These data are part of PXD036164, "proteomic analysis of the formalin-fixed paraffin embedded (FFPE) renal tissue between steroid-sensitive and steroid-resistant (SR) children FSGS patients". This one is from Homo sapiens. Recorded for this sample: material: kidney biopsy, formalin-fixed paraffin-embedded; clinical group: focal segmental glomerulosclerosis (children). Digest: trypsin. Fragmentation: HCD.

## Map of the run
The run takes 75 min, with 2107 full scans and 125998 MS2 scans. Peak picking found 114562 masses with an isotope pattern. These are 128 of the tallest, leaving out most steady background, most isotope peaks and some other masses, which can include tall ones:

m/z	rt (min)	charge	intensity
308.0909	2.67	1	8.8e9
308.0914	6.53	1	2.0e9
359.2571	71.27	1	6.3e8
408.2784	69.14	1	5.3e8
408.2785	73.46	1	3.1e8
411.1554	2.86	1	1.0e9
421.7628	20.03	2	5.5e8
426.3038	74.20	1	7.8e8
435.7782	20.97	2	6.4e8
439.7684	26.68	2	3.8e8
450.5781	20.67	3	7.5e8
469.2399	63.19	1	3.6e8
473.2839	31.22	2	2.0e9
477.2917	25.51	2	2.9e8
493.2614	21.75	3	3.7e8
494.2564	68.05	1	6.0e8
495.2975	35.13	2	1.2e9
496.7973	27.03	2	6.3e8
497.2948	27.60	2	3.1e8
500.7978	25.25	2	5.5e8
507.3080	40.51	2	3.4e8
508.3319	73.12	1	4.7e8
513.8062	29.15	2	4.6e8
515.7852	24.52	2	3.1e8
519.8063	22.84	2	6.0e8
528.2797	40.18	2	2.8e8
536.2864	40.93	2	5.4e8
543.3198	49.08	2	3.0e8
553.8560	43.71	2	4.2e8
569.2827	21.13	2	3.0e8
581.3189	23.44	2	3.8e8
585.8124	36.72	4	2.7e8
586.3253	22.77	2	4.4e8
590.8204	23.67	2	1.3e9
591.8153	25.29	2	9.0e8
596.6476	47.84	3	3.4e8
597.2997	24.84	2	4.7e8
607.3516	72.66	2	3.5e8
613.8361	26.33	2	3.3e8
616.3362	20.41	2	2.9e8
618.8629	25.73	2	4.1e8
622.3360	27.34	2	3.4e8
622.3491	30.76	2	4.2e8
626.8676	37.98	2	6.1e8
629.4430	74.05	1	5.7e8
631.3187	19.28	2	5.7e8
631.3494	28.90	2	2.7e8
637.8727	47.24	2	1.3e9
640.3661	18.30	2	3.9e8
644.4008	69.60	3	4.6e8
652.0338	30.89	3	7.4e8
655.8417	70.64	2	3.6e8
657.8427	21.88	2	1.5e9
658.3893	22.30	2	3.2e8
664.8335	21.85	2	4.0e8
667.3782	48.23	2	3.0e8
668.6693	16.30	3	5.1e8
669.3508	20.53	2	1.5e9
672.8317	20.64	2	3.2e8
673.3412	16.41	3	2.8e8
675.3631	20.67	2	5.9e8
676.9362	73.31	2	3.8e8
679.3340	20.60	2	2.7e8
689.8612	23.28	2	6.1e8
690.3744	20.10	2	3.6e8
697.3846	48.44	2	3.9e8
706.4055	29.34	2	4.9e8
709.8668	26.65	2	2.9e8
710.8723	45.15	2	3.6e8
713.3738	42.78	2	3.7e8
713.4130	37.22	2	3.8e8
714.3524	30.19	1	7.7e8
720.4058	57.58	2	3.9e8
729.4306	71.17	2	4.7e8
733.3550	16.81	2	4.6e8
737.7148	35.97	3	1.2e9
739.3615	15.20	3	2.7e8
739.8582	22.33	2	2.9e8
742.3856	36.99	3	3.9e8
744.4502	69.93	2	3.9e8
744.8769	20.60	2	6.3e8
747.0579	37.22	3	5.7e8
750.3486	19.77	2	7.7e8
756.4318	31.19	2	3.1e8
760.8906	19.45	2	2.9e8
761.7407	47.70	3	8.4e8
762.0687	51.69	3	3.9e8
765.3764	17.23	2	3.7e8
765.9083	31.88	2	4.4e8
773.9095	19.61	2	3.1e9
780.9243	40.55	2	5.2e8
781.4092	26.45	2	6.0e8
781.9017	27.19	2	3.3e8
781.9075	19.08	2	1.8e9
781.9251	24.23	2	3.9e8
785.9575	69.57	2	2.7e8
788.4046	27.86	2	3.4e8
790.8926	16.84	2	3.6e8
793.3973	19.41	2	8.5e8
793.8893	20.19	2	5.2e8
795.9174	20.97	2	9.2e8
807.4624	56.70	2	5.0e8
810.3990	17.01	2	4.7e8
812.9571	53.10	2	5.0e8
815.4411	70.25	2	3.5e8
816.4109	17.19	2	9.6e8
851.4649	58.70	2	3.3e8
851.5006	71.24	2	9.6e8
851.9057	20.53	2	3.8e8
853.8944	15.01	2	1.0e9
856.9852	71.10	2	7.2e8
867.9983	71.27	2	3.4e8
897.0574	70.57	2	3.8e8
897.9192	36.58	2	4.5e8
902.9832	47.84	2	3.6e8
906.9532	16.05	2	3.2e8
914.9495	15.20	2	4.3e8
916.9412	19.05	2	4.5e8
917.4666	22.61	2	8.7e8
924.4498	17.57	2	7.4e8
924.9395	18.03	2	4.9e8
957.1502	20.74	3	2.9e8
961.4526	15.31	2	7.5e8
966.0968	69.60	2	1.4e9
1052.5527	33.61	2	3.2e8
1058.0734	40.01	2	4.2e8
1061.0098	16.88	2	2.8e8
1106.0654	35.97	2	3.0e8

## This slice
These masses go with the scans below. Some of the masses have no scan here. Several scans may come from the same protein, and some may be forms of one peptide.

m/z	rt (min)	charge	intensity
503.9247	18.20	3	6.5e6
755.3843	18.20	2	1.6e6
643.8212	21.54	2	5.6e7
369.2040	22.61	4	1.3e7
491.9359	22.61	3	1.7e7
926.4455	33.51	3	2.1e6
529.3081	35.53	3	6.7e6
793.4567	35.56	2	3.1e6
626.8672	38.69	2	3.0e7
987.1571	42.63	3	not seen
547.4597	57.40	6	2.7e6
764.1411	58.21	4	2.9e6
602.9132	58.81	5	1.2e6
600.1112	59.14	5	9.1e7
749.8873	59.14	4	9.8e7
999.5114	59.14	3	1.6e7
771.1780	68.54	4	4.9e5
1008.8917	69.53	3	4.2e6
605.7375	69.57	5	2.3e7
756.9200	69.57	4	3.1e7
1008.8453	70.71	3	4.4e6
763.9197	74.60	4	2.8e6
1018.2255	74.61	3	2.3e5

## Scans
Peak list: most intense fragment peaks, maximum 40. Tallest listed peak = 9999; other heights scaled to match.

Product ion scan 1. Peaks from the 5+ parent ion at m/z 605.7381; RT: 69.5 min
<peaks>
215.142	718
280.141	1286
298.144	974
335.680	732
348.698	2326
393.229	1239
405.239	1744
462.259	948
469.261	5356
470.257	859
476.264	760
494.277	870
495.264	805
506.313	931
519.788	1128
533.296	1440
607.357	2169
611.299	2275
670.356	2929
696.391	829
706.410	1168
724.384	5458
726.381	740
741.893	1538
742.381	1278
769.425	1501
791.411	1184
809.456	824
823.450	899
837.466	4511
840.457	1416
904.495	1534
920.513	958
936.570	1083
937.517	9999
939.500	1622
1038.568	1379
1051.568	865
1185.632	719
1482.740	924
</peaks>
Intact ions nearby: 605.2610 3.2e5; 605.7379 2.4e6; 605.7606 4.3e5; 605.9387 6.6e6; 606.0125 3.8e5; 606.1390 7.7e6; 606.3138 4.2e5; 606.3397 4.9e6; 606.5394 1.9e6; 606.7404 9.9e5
Interpretation: LLSHC[+57.0215]LLVTLAAHLPAEFTPAVHASLDK (good, 90%)
Protein: Hemoglobin subunit alpha (HBA1, P69905) (or a close relative)
Matched peaks: 937.517 [y9], 724.384 [b6], 469.261 [y9(2+)], 837.466 [b7], 670.356 [y6], 611.299 [b5], 741.893 [y14(2+)], 904.495 [y25(3+)], 769.425 [y7], 533.296 [y5], 840.457 [y8], 1038.568 [y10], 280.141 [internal AAH], 393.229 [internal LAAH], 706.410 [b13-H2O(2+)], 519.788 [y10(2+)], 298.144 [internal PAE], 920.513 [b17(2+)], 462.259 [y4], 696.391 [a6], 476.264 [internal PAVHA], 335.680 [y6(2+)], 1185.632 [y11], 215.142 [internal TL]

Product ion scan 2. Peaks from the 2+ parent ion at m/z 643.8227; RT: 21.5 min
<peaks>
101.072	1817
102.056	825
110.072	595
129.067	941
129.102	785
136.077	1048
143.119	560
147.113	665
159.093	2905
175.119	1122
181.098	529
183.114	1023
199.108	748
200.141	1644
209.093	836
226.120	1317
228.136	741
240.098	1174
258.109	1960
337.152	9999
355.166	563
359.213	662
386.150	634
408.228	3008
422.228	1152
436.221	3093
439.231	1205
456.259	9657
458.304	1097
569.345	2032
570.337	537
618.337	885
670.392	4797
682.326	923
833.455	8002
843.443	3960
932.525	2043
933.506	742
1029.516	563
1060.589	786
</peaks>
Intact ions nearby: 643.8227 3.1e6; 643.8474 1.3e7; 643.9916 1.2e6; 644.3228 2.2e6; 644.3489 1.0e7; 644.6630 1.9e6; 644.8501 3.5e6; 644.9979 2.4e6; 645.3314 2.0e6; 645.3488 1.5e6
Interpretation: EQWPQC[+57.0215]PTIK (firm, 99%)
Protein: Cathepsin B (CTSB, P07858)
Matched peaks: 843.443 [y7], 159.093 [immonium W], 258.109 [b2], 101.072 [immonium Q], 240.098 [b2-H2O], 422.228 [y7(2+)], 458.304 [y4], 618.337 [y5], 102.056 [a1], 129.102 [y1-H2O], 147.113 [y1], 1029.516 [y8]
Probable second peptide in the scan: EPQVYTLPPSR [z=2] - 175.119 [y1], 355.166 [b3], 456.259 [y4], 569.345 [y5], 670.392 [y6], 833.455 [y7], 932.525 [y8], 1060.589 [y9]

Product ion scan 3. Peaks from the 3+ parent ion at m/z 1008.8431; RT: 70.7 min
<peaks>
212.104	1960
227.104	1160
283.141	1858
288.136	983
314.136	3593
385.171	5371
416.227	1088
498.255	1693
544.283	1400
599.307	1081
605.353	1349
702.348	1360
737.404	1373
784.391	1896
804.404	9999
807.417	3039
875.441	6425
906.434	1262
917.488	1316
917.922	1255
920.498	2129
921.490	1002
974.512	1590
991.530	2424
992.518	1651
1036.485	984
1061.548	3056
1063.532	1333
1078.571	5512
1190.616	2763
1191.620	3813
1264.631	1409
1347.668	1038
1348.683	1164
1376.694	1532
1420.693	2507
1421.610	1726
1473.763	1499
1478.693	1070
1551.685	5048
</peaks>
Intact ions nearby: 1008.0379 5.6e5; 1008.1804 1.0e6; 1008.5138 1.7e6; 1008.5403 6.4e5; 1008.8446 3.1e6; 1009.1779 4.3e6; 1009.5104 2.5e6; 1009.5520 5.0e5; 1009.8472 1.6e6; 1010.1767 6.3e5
Interpretation: [+27.9949]-VADALTNAVAHVDDMPNALSALSDLHAHK (tentative, 40%)
Protein: Hemoglobin subunit alpha (HBA1, P69905) (or a close relative), if the peptide is right
Matched peaks: 1078.571 [y10], 385.171 [b4], 1551.685 [b15], 1191.620 [b12 iso1], 314.136 [b3], 1061.548 [y10-NH3], 807.417 [y7], 1190.616 [b12], 1420.693 [b14], 991.530 [y9], 920.498 [y8], 212.104 [internal PN], 784.391 [b8], 283.141 [internal PNA], 498.255 [b5], 974.512 [y9-NH3], 1473.763 [y14], 737.404 [y14(2+)], 605.353 [y5], 599.307 [b6], 1347.668 [y26-NH3(2+)]

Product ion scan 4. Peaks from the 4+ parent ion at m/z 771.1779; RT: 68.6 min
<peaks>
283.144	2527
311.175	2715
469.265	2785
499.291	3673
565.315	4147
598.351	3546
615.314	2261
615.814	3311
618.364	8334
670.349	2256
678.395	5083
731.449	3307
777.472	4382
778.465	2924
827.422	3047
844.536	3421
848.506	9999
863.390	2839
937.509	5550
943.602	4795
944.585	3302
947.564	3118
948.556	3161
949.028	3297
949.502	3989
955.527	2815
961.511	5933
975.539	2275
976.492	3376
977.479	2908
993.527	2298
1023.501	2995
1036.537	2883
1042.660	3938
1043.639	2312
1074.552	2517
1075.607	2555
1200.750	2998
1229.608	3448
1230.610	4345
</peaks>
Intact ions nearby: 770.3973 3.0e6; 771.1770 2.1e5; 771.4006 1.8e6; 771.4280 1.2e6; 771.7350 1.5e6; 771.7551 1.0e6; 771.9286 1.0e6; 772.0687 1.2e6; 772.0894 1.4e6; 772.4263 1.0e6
Interpretation: no reliable match

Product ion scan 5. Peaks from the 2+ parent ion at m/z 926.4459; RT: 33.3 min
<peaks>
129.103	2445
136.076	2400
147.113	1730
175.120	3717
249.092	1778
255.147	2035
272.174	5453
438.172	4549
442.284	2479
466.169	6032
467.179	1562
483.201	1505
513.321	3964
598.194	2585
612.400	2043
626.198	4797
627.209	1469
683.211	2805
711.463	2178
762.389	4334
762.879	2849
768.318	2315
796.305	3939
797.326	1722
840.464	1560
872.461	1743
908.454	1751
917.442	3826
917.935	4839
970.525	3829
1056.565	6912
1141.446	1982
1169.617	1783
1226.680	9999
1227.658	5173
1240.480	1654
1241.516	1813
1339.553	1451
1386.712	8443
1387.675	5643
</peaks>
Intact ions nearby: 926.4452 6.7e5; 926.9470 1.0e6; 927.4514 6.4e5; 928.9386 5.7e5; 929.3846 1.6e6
Interpretation: [+27.9949]-GQDHC[+57.0215]GIESEVVAGIPR (fair, 80%)
Protein: Cathepsin B (CTSB, P07858), if the peptide is right
Matched peaks: 1226.680 [y12], 1386.712 [y13], 1056.565 [y10], 466.169 [b4], 272.174 [y2], 917.935 [prec-NH3(2+)], 626.198 [b5], 438.172 [a4], 762.389 [y14(2+)], 513.321 [y5], 796.305 [b7], 917.442 [prec-H2O(2+)], 175.120 [y1], 683.211 [b6], 442.284 [y4], 768.318 [a7], 711.463 [y7], 255.147 [y2-NH3], 1240.480 [b11], 1339.553 [b12]

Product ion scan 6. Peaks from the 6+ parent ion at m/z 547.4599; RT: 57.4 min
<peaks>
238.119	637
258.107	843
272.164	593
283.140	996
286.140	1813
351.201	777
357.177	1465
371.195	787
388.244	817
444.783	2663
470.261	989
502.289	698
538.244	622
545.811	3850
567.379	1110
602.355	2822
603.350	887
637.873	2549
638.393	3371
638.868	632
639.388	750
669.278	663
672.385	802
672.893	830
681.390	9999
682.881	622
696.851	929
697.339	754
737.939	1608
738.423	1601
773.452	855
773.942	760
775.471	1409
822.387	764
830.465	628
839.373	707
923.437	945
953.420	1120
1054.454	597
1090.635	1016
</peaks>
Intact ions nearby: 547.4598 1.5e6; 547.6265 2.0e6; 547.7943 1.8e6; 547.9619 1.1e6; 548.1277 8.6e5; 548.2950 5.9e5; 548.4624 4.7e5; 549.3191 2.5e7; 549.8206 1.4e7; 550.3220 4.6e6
Interpretation: VADALTNAVAHVDDMPNALSALSDLHAHK[+14.0157]LR (good, 85%)
Protein: Hemoglobin subunit alpha (HBA1, P69905) (or a close relative)
Matched peaks: 681.390 [y12(2+)], 545.811 [y9(2+)], 602.355 [y10(2+)], 444.783 [y7(2+)], 637.873 [y11(2+)], 286.140 [b3], 737.939 [y13(2+)], 357.177 [b4], 775.471 [y6], 567.379 [y4], 1090.635 [y9], 283.140 [internal PNA], 470.261 [b5], 696.851 [b14(2+)], 773.452 [y14(2+)], 258.107 [internal ADA], 388.244 [y6(2+)], 672.385 [y12-H2O(2+)], 371.195 [internal ADAL], 502.289 [y8(2+)], 830.465 [y15(2+)], 272.164 [internal ALS]

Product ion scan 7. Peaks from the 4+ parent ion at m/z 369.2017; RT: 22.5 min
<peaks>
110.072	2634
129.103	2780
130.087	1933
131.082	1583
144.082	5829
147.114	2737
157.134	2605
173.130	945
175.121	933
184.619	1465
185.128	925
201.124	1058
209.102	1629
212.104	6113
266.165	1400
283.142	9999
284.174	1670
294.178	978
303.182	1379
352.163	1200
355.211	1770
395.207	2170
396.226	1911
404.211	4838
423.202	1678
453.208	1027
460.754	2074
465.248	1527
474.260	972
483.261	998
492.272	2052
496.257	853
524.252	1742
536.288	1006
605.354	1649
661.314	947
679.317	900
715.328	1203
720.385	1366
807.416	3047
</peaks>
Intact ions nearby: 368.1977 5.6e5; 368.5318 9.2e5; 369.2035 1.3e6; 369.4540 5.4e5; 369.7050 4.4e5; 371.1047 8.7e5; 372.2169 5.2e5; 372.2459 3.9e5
Interpretation: PNALSALSDLHAHK (good, 90%)
Protein: Hemoglobin subunit alpha (HBA1, P69905) (or a close relative)
Matched peaks: 283.142 [b3], 212.104 [b2], 404.211 [y7(2+)], 807.416 [y7], 129.103 [y1-H2O], 147.114 [y1], 110.072 [immonium H], 395.207 [y7-H2O(2+)], 460.754 [y8(2+)], 492.272 [y4], 130.087 [y1-NH3], 396.226 [b4], 355.211 [y3], 284.174 [y2], 605.354 [y5], 465.248 [b5-H2O], 266.165 [y2-H2O], 303.182 [y5(2+)], 720.385 [y6], 201.124 [internal LS], 536.288 [b6-H2O], 483.261 [b5], 474.260 [y4-H2O], 173.130 [internal LS-CO]

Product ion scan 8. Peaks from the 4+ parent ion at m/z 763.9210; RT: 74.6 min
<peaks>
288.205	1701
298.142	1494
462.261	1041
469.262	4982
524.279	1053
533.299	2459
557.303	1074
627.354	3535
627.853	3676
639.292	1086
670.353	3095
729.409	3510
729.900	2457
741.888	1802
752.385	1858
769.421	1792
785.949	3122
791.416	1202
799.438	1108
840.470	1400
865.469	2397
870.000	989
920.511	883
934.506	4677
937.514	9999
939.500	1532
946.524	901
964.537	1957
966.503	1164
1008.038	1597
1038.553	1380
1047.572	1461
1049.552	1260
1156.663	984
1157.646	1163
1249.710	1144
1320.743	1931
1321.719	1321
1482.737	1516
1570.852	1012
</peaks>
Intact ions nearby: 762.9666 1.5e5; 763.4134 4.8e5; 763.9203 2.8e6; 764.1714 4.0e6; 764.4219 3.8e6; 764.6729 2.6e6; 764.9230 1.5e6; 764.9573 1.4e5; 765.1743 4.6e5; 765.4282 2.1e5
Interpretation: [+27.9949]-LLSHC[+57.0215]LLVTLAAHLPAEFTPAVHASLDK (tentative, 45%) or LLS[+27.9949]HC[+57.0215]LLVTLAAHLPAEFTPAVHASLDK (speculative, 10%)
Protein: Hemoglobin subunit alpha (HBA1, P69905) (or a close relative), if the peptide is right
Matched peaks (first sequence): 937.514 [y9], 469.262 [y9(2+)], 934.506 [b17(2+)], 729.409 [b13(2+)], 785.949 [b14(2+)], 670.353 [y6], 533.299 [y5], 865.469 [b7], 964.537 [b8], 1320.743 [b12], 752.385 [b6], 741.888 [y14(2+)], 769.421 [y7], 1008.038 [b18(2+)], 1482.737 [y14], 298.142 [internal PAE], 1047.572 [b9-H2O], 840.470 [y8], 1038.553 [y10], 1049.552 [b19-H2O(2+)], 1249.710 [b11], 639.292 [b5], 524.279 [b9-H2O(2+)], 462.261 [y4], 1570.852 [b14], 870.000 [b16(2+)], 946.524 [b8-H2O]

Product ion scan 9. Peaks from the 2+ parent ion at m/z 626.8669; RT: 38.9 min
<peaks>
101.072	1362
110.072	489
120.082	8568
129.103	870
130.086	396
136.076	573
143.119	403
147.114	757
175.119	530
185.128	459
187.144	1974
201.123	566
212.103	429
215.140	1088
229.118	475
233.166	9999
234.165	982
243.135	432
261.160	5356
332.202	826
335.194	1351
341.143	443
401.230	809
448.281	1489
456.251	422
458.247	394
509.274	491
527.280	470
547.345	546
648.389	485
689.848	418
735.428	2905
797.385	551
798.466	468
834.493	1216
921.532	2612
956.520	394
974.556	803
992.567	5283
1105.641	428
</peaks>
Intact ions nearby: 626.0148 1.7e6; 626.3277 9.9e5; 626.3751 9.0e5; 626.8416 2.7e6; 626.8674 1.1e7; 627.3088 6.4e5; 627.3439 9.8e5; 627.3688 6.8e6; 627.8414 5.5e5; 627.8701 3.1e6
Interpretation: FLASVSTVLTSK (firm, 99%)
Protein: Hemoglobin subunit alpha (HBA1, P69905) (or a close relative)
Matched peaks: 233.166 [a2], 120.082 [immonium F], 261.160 [b2], 992.567 [y10], 735.428 [y7], 921.532 [y9], 187.144 [internal LT-CO], 448.281 [y4], 335.194 [y3], 834.493 [y8], 215.140 [internal LT], 129.103 [y1-H2O], 332.202 [b3], 974.556 [y10-H2O], 147.114 [y1], 201.123 [internal TV], 547.345 [y5], 648.389 [y6], 185.128 [internal LA], 1105.641 [y11], 130.086 [y1-NH3]

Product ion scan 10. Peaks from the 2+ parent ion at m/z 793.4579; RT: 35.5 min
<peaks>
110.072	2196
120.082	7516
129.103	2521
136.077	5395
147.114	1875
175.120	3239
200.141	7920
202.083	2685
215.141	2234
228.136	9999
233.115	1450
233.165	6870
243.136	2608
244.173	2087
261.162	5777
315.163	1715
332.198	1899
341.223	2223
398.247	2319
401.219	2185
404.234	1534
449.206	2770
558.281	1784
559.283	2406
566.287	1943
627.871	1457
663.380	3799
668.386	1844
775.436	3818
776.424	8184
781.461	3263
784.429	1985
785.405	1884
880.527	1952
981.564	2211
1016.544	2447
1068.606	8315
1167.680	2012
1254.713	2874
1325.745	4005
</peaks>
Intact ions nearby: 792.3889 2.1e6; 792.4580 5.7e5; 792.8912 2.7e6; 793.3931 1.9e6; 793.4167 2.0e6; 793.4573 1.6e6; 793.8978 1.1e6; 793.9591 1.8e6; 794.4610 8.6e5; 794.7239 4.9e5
Relative to scan 9, this peptide measures about 333.18 Da heavier. Recurring here: scan 9's b2 and b3. Moved by the same mass: scan 9's y3 to 668.386 (y5 here), y4 to 781.461 (y6 here), y5 to 880.527 (y7 here), y6 to 981.564 (y8 here), y7 to 1068.606 (y9 here).
Interpretation: FLASVSTVLTSK[+14.0157]YR (good, 85%)
Protein: Hemoglobin subunit alpha (HBA1, P69905) (or a close relative)
Matched peaks: 1068.606 [y9], 120.082 [immonium F], 233.165 [a2], 261.162 [b2], 136.077 [immonium Y], 1325.745 [y12], 663.380 [y12(2+)], 781.461 [y6], 175.120 [y1], 1254.713 [y11], 215.141 [internal LT], 981.564 [y8], 401.219 [b4-H2O], 1167.680 [y10], 880.527 [y7], 332.198 [b3], 668.386 [y5], 627.871 [y11(2+)]

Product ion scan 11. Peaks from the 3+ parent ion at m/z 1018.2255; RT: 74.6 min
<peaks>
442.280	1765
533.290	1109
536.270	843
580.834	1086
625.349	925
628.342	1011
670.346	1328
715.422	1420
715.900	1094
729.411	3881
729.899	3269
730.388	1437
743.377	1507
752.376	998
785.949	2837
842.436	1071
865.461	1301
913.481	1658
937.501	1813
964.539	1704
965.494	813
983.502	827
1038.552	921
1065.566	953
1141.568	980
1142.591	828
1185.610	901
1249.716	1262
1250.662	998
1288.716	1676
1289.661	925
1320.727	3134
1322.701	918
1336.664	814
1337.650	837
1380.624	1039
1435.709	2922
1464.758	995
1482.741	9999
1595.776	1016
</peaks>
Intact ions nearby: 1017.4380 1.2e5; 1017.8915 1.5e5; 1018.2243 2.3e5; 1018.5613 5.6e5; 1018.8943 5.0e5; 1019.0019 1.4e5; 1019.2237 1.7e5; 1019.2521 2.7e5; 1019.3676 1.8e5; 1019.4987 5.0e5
Compared with scan 1, the neutral mass is about 28.00 Da heavier. The peaks in common include that scan's y5, y6, y9, y10 and y11. Moved by the same mass: that scan's b6 to 752.376, b7 to 865.461.
Interpretation: [+27.9949]-LLSHC[+57.0215]LLVTLAAHLPAEFTPAVHASLDK (fair, 70%)
Protein: Hemoglobin subunit alpha (HBA1, P69905) (or a close relative), if the peptide is right
Matched peaks: 1482.741 [y14], 729.411 [b13(2+)], 1320.727 [b12], 785.949 [b14(2+)], 937.501 [y9], 964.539 [b8], 670.346 [y6], 865.461 [b7], 1249.716 [b11], 533.290 [y5], 580.834 [b10-H2O(2+)], 752.376 [b6], 1464.758 [y14-H2O], 1065.566 [b9], 625.349 [b11(2+)], 1038.552 [y10], 1185.610 [y11], 1142.591 [b21(2+)]

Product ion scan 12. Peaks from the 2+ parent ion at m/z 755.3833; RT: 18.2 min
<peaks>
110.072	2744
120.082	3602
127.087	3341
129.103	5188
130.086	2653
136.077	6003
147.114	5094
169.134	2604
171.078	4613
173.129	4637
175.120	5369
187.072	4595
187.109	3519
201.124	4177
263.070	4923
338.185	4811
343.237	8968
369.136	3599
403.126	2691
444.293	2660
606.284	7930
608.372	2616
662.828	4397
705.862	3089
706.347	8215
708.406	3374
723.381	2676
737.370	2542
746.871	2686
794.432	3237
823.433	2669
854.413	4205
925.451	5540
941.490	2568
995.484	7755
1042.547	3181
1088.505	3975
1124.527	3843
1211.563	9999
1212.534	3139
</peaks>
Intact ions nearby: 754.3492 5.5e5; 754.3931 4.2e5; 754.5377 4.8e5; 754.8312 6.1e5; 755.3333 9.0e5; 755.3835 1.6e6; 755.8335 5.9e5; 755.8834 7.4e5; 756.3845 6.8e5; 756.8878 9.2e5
Interpretation: [-17.0265]-QAGEVTFADAHRPK (firm, 99%)
Protein: Serine/arginine-rich splicing factor 5 (SRSF5, Q13243)
Matched peaks: 129.103 [y1-H2O], 147.114 [y1], 120.082 [immonium F], 369.136 [b4], 794.432 [y7], 1042.547 [y9], 110.072 [immonium H], 746.871 [prec-NH3(2+)], 723.381 [y6], 130.086 [y1-NH3], 608.372 [y5], 941.490 [y8]
Probable second peptide in the scan: M[+15.9949]DGTYAC[+57.0215]SYTPVK [z=2] - 263.070 [b2], 343.237 [y3], 854.413 [y7], 925.451 [y8], 1088.505 [y9]

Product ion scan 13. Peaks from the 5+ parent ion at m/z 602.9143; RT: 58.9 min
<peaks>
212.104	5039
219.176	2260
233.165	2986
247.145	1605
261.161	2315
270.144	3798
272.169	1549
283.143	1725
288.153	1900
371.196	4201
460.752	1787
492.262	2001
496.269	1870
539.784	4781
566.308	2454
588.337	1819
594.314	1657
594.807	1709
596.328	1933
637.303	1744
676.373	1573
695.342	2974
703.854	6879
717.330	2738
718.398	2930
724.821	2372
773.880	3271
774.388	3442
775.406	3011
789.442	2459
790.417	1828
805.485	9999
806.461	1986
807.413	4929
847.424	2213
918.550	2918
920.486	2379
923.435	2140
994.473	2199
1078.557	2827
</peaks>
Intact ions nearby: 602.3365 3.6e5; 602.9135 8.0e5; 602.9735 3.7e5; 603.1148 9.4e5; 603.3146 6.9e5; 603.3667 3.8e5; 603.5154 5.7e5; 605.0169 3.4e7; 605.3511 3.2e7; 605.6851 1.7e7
Interpretation: no confident match

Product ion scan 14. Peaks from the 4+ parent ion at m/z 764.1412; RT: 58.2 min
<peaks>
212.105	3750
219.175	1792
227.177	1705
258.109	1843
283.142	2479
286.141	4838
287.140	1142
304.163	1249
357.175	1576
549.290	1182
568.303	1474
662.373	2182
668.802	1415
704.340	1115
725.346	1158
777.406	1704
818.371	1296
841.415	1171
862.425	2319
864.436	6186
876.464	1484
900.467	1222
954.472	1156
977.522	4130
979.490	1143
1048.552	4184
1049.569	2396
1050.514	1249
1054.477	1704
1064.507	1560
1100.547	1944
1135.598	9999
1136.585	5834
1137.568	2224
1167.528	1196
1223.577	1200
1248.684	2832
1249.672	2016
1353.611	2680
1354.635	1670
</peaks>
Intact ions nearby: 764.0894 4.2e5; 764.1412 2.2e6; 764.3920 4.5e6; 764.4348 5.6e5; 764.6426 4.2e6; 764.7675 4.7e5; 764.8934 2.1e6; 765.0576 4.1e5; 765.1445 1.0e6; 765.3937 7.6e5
Interpretation: VADALTNAVAHVDDMPNALSALSDLH[+57.0215]AHK (speculative, 20%) or VADALTNAVAHVDDMPNALSALSDLHAH[+57.0215]K (speculative, 20%)
Protein: Hemoglobin subunit alpha (HBA1, P69905) (or a close relative), if the peptide is right
Matched peaks (first sequence): 1135.598 [y10], 864.436 [y7], 286.141 [b3], 1048.552 [y9], 977.522 [y8], 212.105 [internal PN], 1248.684 [y11], 283.142 [internal PNA], 662.373 [y5], 258.109 [internal ADA], 777.406 [y6], 357.175 [b4], 1064.507 [y19(2+)], 568.303 [y10(2+)], 549.290 [y4]

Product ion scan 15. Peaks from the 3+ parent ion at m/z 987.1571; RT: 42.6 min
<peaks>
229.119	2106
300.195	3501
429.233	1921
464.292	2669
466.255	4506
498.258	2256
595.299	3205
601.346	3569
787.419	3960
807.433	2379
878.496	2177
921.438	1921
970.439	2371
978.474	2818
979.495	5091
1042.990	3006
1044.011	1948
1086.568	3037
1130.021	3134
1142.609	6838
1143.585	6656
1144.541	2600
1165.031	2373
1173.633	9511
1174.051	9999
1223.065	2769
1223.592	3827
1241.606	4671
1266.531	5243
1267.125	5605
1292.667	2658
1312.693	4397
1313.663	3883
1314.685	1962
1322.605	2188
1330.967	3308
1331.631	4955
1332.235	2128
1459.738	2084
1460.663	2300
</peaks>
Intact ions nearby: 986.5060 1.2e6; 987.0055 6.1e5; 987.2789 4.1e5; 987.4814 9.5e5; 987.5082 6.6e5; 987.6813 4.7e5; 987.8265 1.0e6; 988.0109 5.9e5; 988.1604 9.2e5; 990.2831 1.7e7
Interpretation: unassigned

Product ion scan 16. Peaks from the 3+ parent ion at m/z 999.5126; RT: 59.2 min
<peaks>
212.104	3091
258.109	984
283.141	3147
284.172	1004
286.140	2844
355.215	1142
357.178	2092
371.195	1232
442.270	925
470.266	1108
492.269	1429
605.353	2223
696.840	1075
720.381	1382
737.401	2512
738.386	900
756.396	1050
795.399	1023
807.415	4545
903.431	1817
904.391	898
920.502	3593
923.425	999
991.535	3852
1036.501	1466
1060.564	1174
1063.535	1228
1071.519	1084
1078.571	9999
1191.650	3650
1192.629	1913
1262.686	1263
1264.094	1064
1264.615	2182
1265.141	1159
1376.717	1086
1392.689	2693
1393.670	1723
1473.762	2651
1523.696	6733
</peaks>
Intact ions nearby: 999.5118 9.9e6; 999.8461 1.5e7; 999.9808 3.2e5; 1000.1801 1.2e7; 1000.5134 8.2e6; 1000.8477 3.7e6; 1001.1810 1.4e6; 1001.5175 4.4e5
Relative to scan 7, the neutral mass is about 1522.74 Da heavier. The peaks in common include that scan's y2, y3, y4, y5, y6 and y7.
Interpretation: VADALTNAVAHVDDMPNALSALSDLHAHK (firm, 99%)
Protein: Hemoglobin subunit alpha (HBA1, P69905) (or a close relative)
Matched peaks: 1078.571 [y10], 1523.696 [b15], 807.415 [y7], 991.535 [y9], 1191.650 [y11], 920.502 [y8], 283.141 [internal PNA], 212.104 [internal PN], 286.140 [b3], 1392.689 [b14], 1473.762 [y14], 737.401 [y14(2+)], 605.353 [y5], 357.178 [b4], 903.431 [b18(2+)], 492.269 [y4], 720.381 [y6], 1262.686 [y12], 371.195 [internal ADAL], 1063.535 [b11], 1060.564 [y10-H2O], 355.215 [y3], 470.266 [b5], 1376.717 [y13], 1071.519 [y20(2+)], 696.840 [b14(2+)], 756.396 [b8], 284.172 [y2], 258.109 [internal ADA], 442.270 [a5], 738.386 [b8-H2O]

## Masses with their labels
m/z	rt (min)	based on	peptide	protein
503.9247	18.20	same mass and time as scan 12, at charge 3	[-17.0265]-QAGEVTFADAHRPK	SRSF5
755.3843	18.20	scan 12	[-17.0265]-QAGEVTFADAHRPK	SRSF5
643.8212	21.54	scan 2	EQWPQC[+57.0215]PTIK	CTSB
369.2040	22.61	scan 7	PNALSALSDLHAHK	HBA1 (or a close relative)
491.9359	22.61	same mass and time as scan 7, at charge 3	PNALSALSDLHAHK	HBA1 (or a close relative)
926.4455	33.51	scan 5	[+27.9949]-GQDHC[+57.0215]GIESEVVAGIPR (uncertain)	CTSB, if the peptide is right
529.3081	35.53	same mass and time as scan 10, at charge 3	FLASVSTVLTSK[+14.0157]YR	HBA1 (or a close relative)
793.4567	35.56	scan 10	FLASVSTVLTSK[+14.0157]YR	HBA1 (or a close relative)
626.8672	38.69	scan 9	FLASVSTVLTSK	HBA1 (or a close relative)
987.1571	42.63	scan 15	unknown	-
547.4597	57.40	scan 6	VADALTNAVAHVDDMPNALSALSDLHAHK[+14.0157]LR	HBA1 (or a close relative)
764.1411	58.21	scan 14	VADALTNAVAHVDDMPNALSALSDLH[+57.0215]AHK (only a guess)	HBA1 (or a close relative), if the peptide is right
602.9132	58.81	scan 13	unknown	-
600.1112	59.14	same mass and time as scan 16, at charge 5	VADALTNAVAHVDDMPNALSALSDLHAHK	HBA1 (or a close relative)
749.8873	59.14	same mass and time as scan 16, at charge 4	VADALTNAVAHVDDMPNALSALSDLHAHK	HBA1 (or a close relative)
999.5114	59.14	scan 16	VADALTNAVAHVDDMPNALSALSDLHAHK	HBA1 (or a close relative)
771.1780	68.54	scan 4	unknown	-
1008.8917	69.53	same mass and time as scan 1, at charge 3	LLSHC[+57.0215]LLVTLAAHLPAEFTPAVHASLDK	HBA1 (or a close relative)
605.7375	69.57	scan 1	LLSHC[+57.0215]LLVTLAAHLPAEFTPAVHASLDK	HBA1 (or a close relative)
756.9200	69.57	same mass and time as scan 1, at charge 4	LLSHC[+57.0215]LLVTLAAHLPAEFTPAVHASLDK	HBA1 (or a close relative)
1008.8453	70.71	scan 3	[+27.9949]-VADALTNAVAHVDDMPNALSALSDLHAHK (only a guess)	HBA1 (or a close relative), if the peptide is right
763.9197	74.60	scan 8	[+27.9949]-LLSHC[+57.0215]LLVTLAAHLPAEFTPAVHASLDK (only a guess)	HBA1 (or a close relative), if the peptide is right
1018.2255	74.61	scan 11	[+27.9949]-LLSHC[+57.0215]LLVTLAAHLPAEFTPAVHASLDK (uncertain)	HBA1 (or a close relative), if the peptide is right

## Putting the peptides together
- Scans 1, 6, 7, 9, 10 and 16: 6 peptides of Hemoglobin subunit alpha (HBA1, P69905). These scans cover residues 63-93 and 101-142 of its 142 residues. Scans 3, 8, 11 and 14 may belong here too.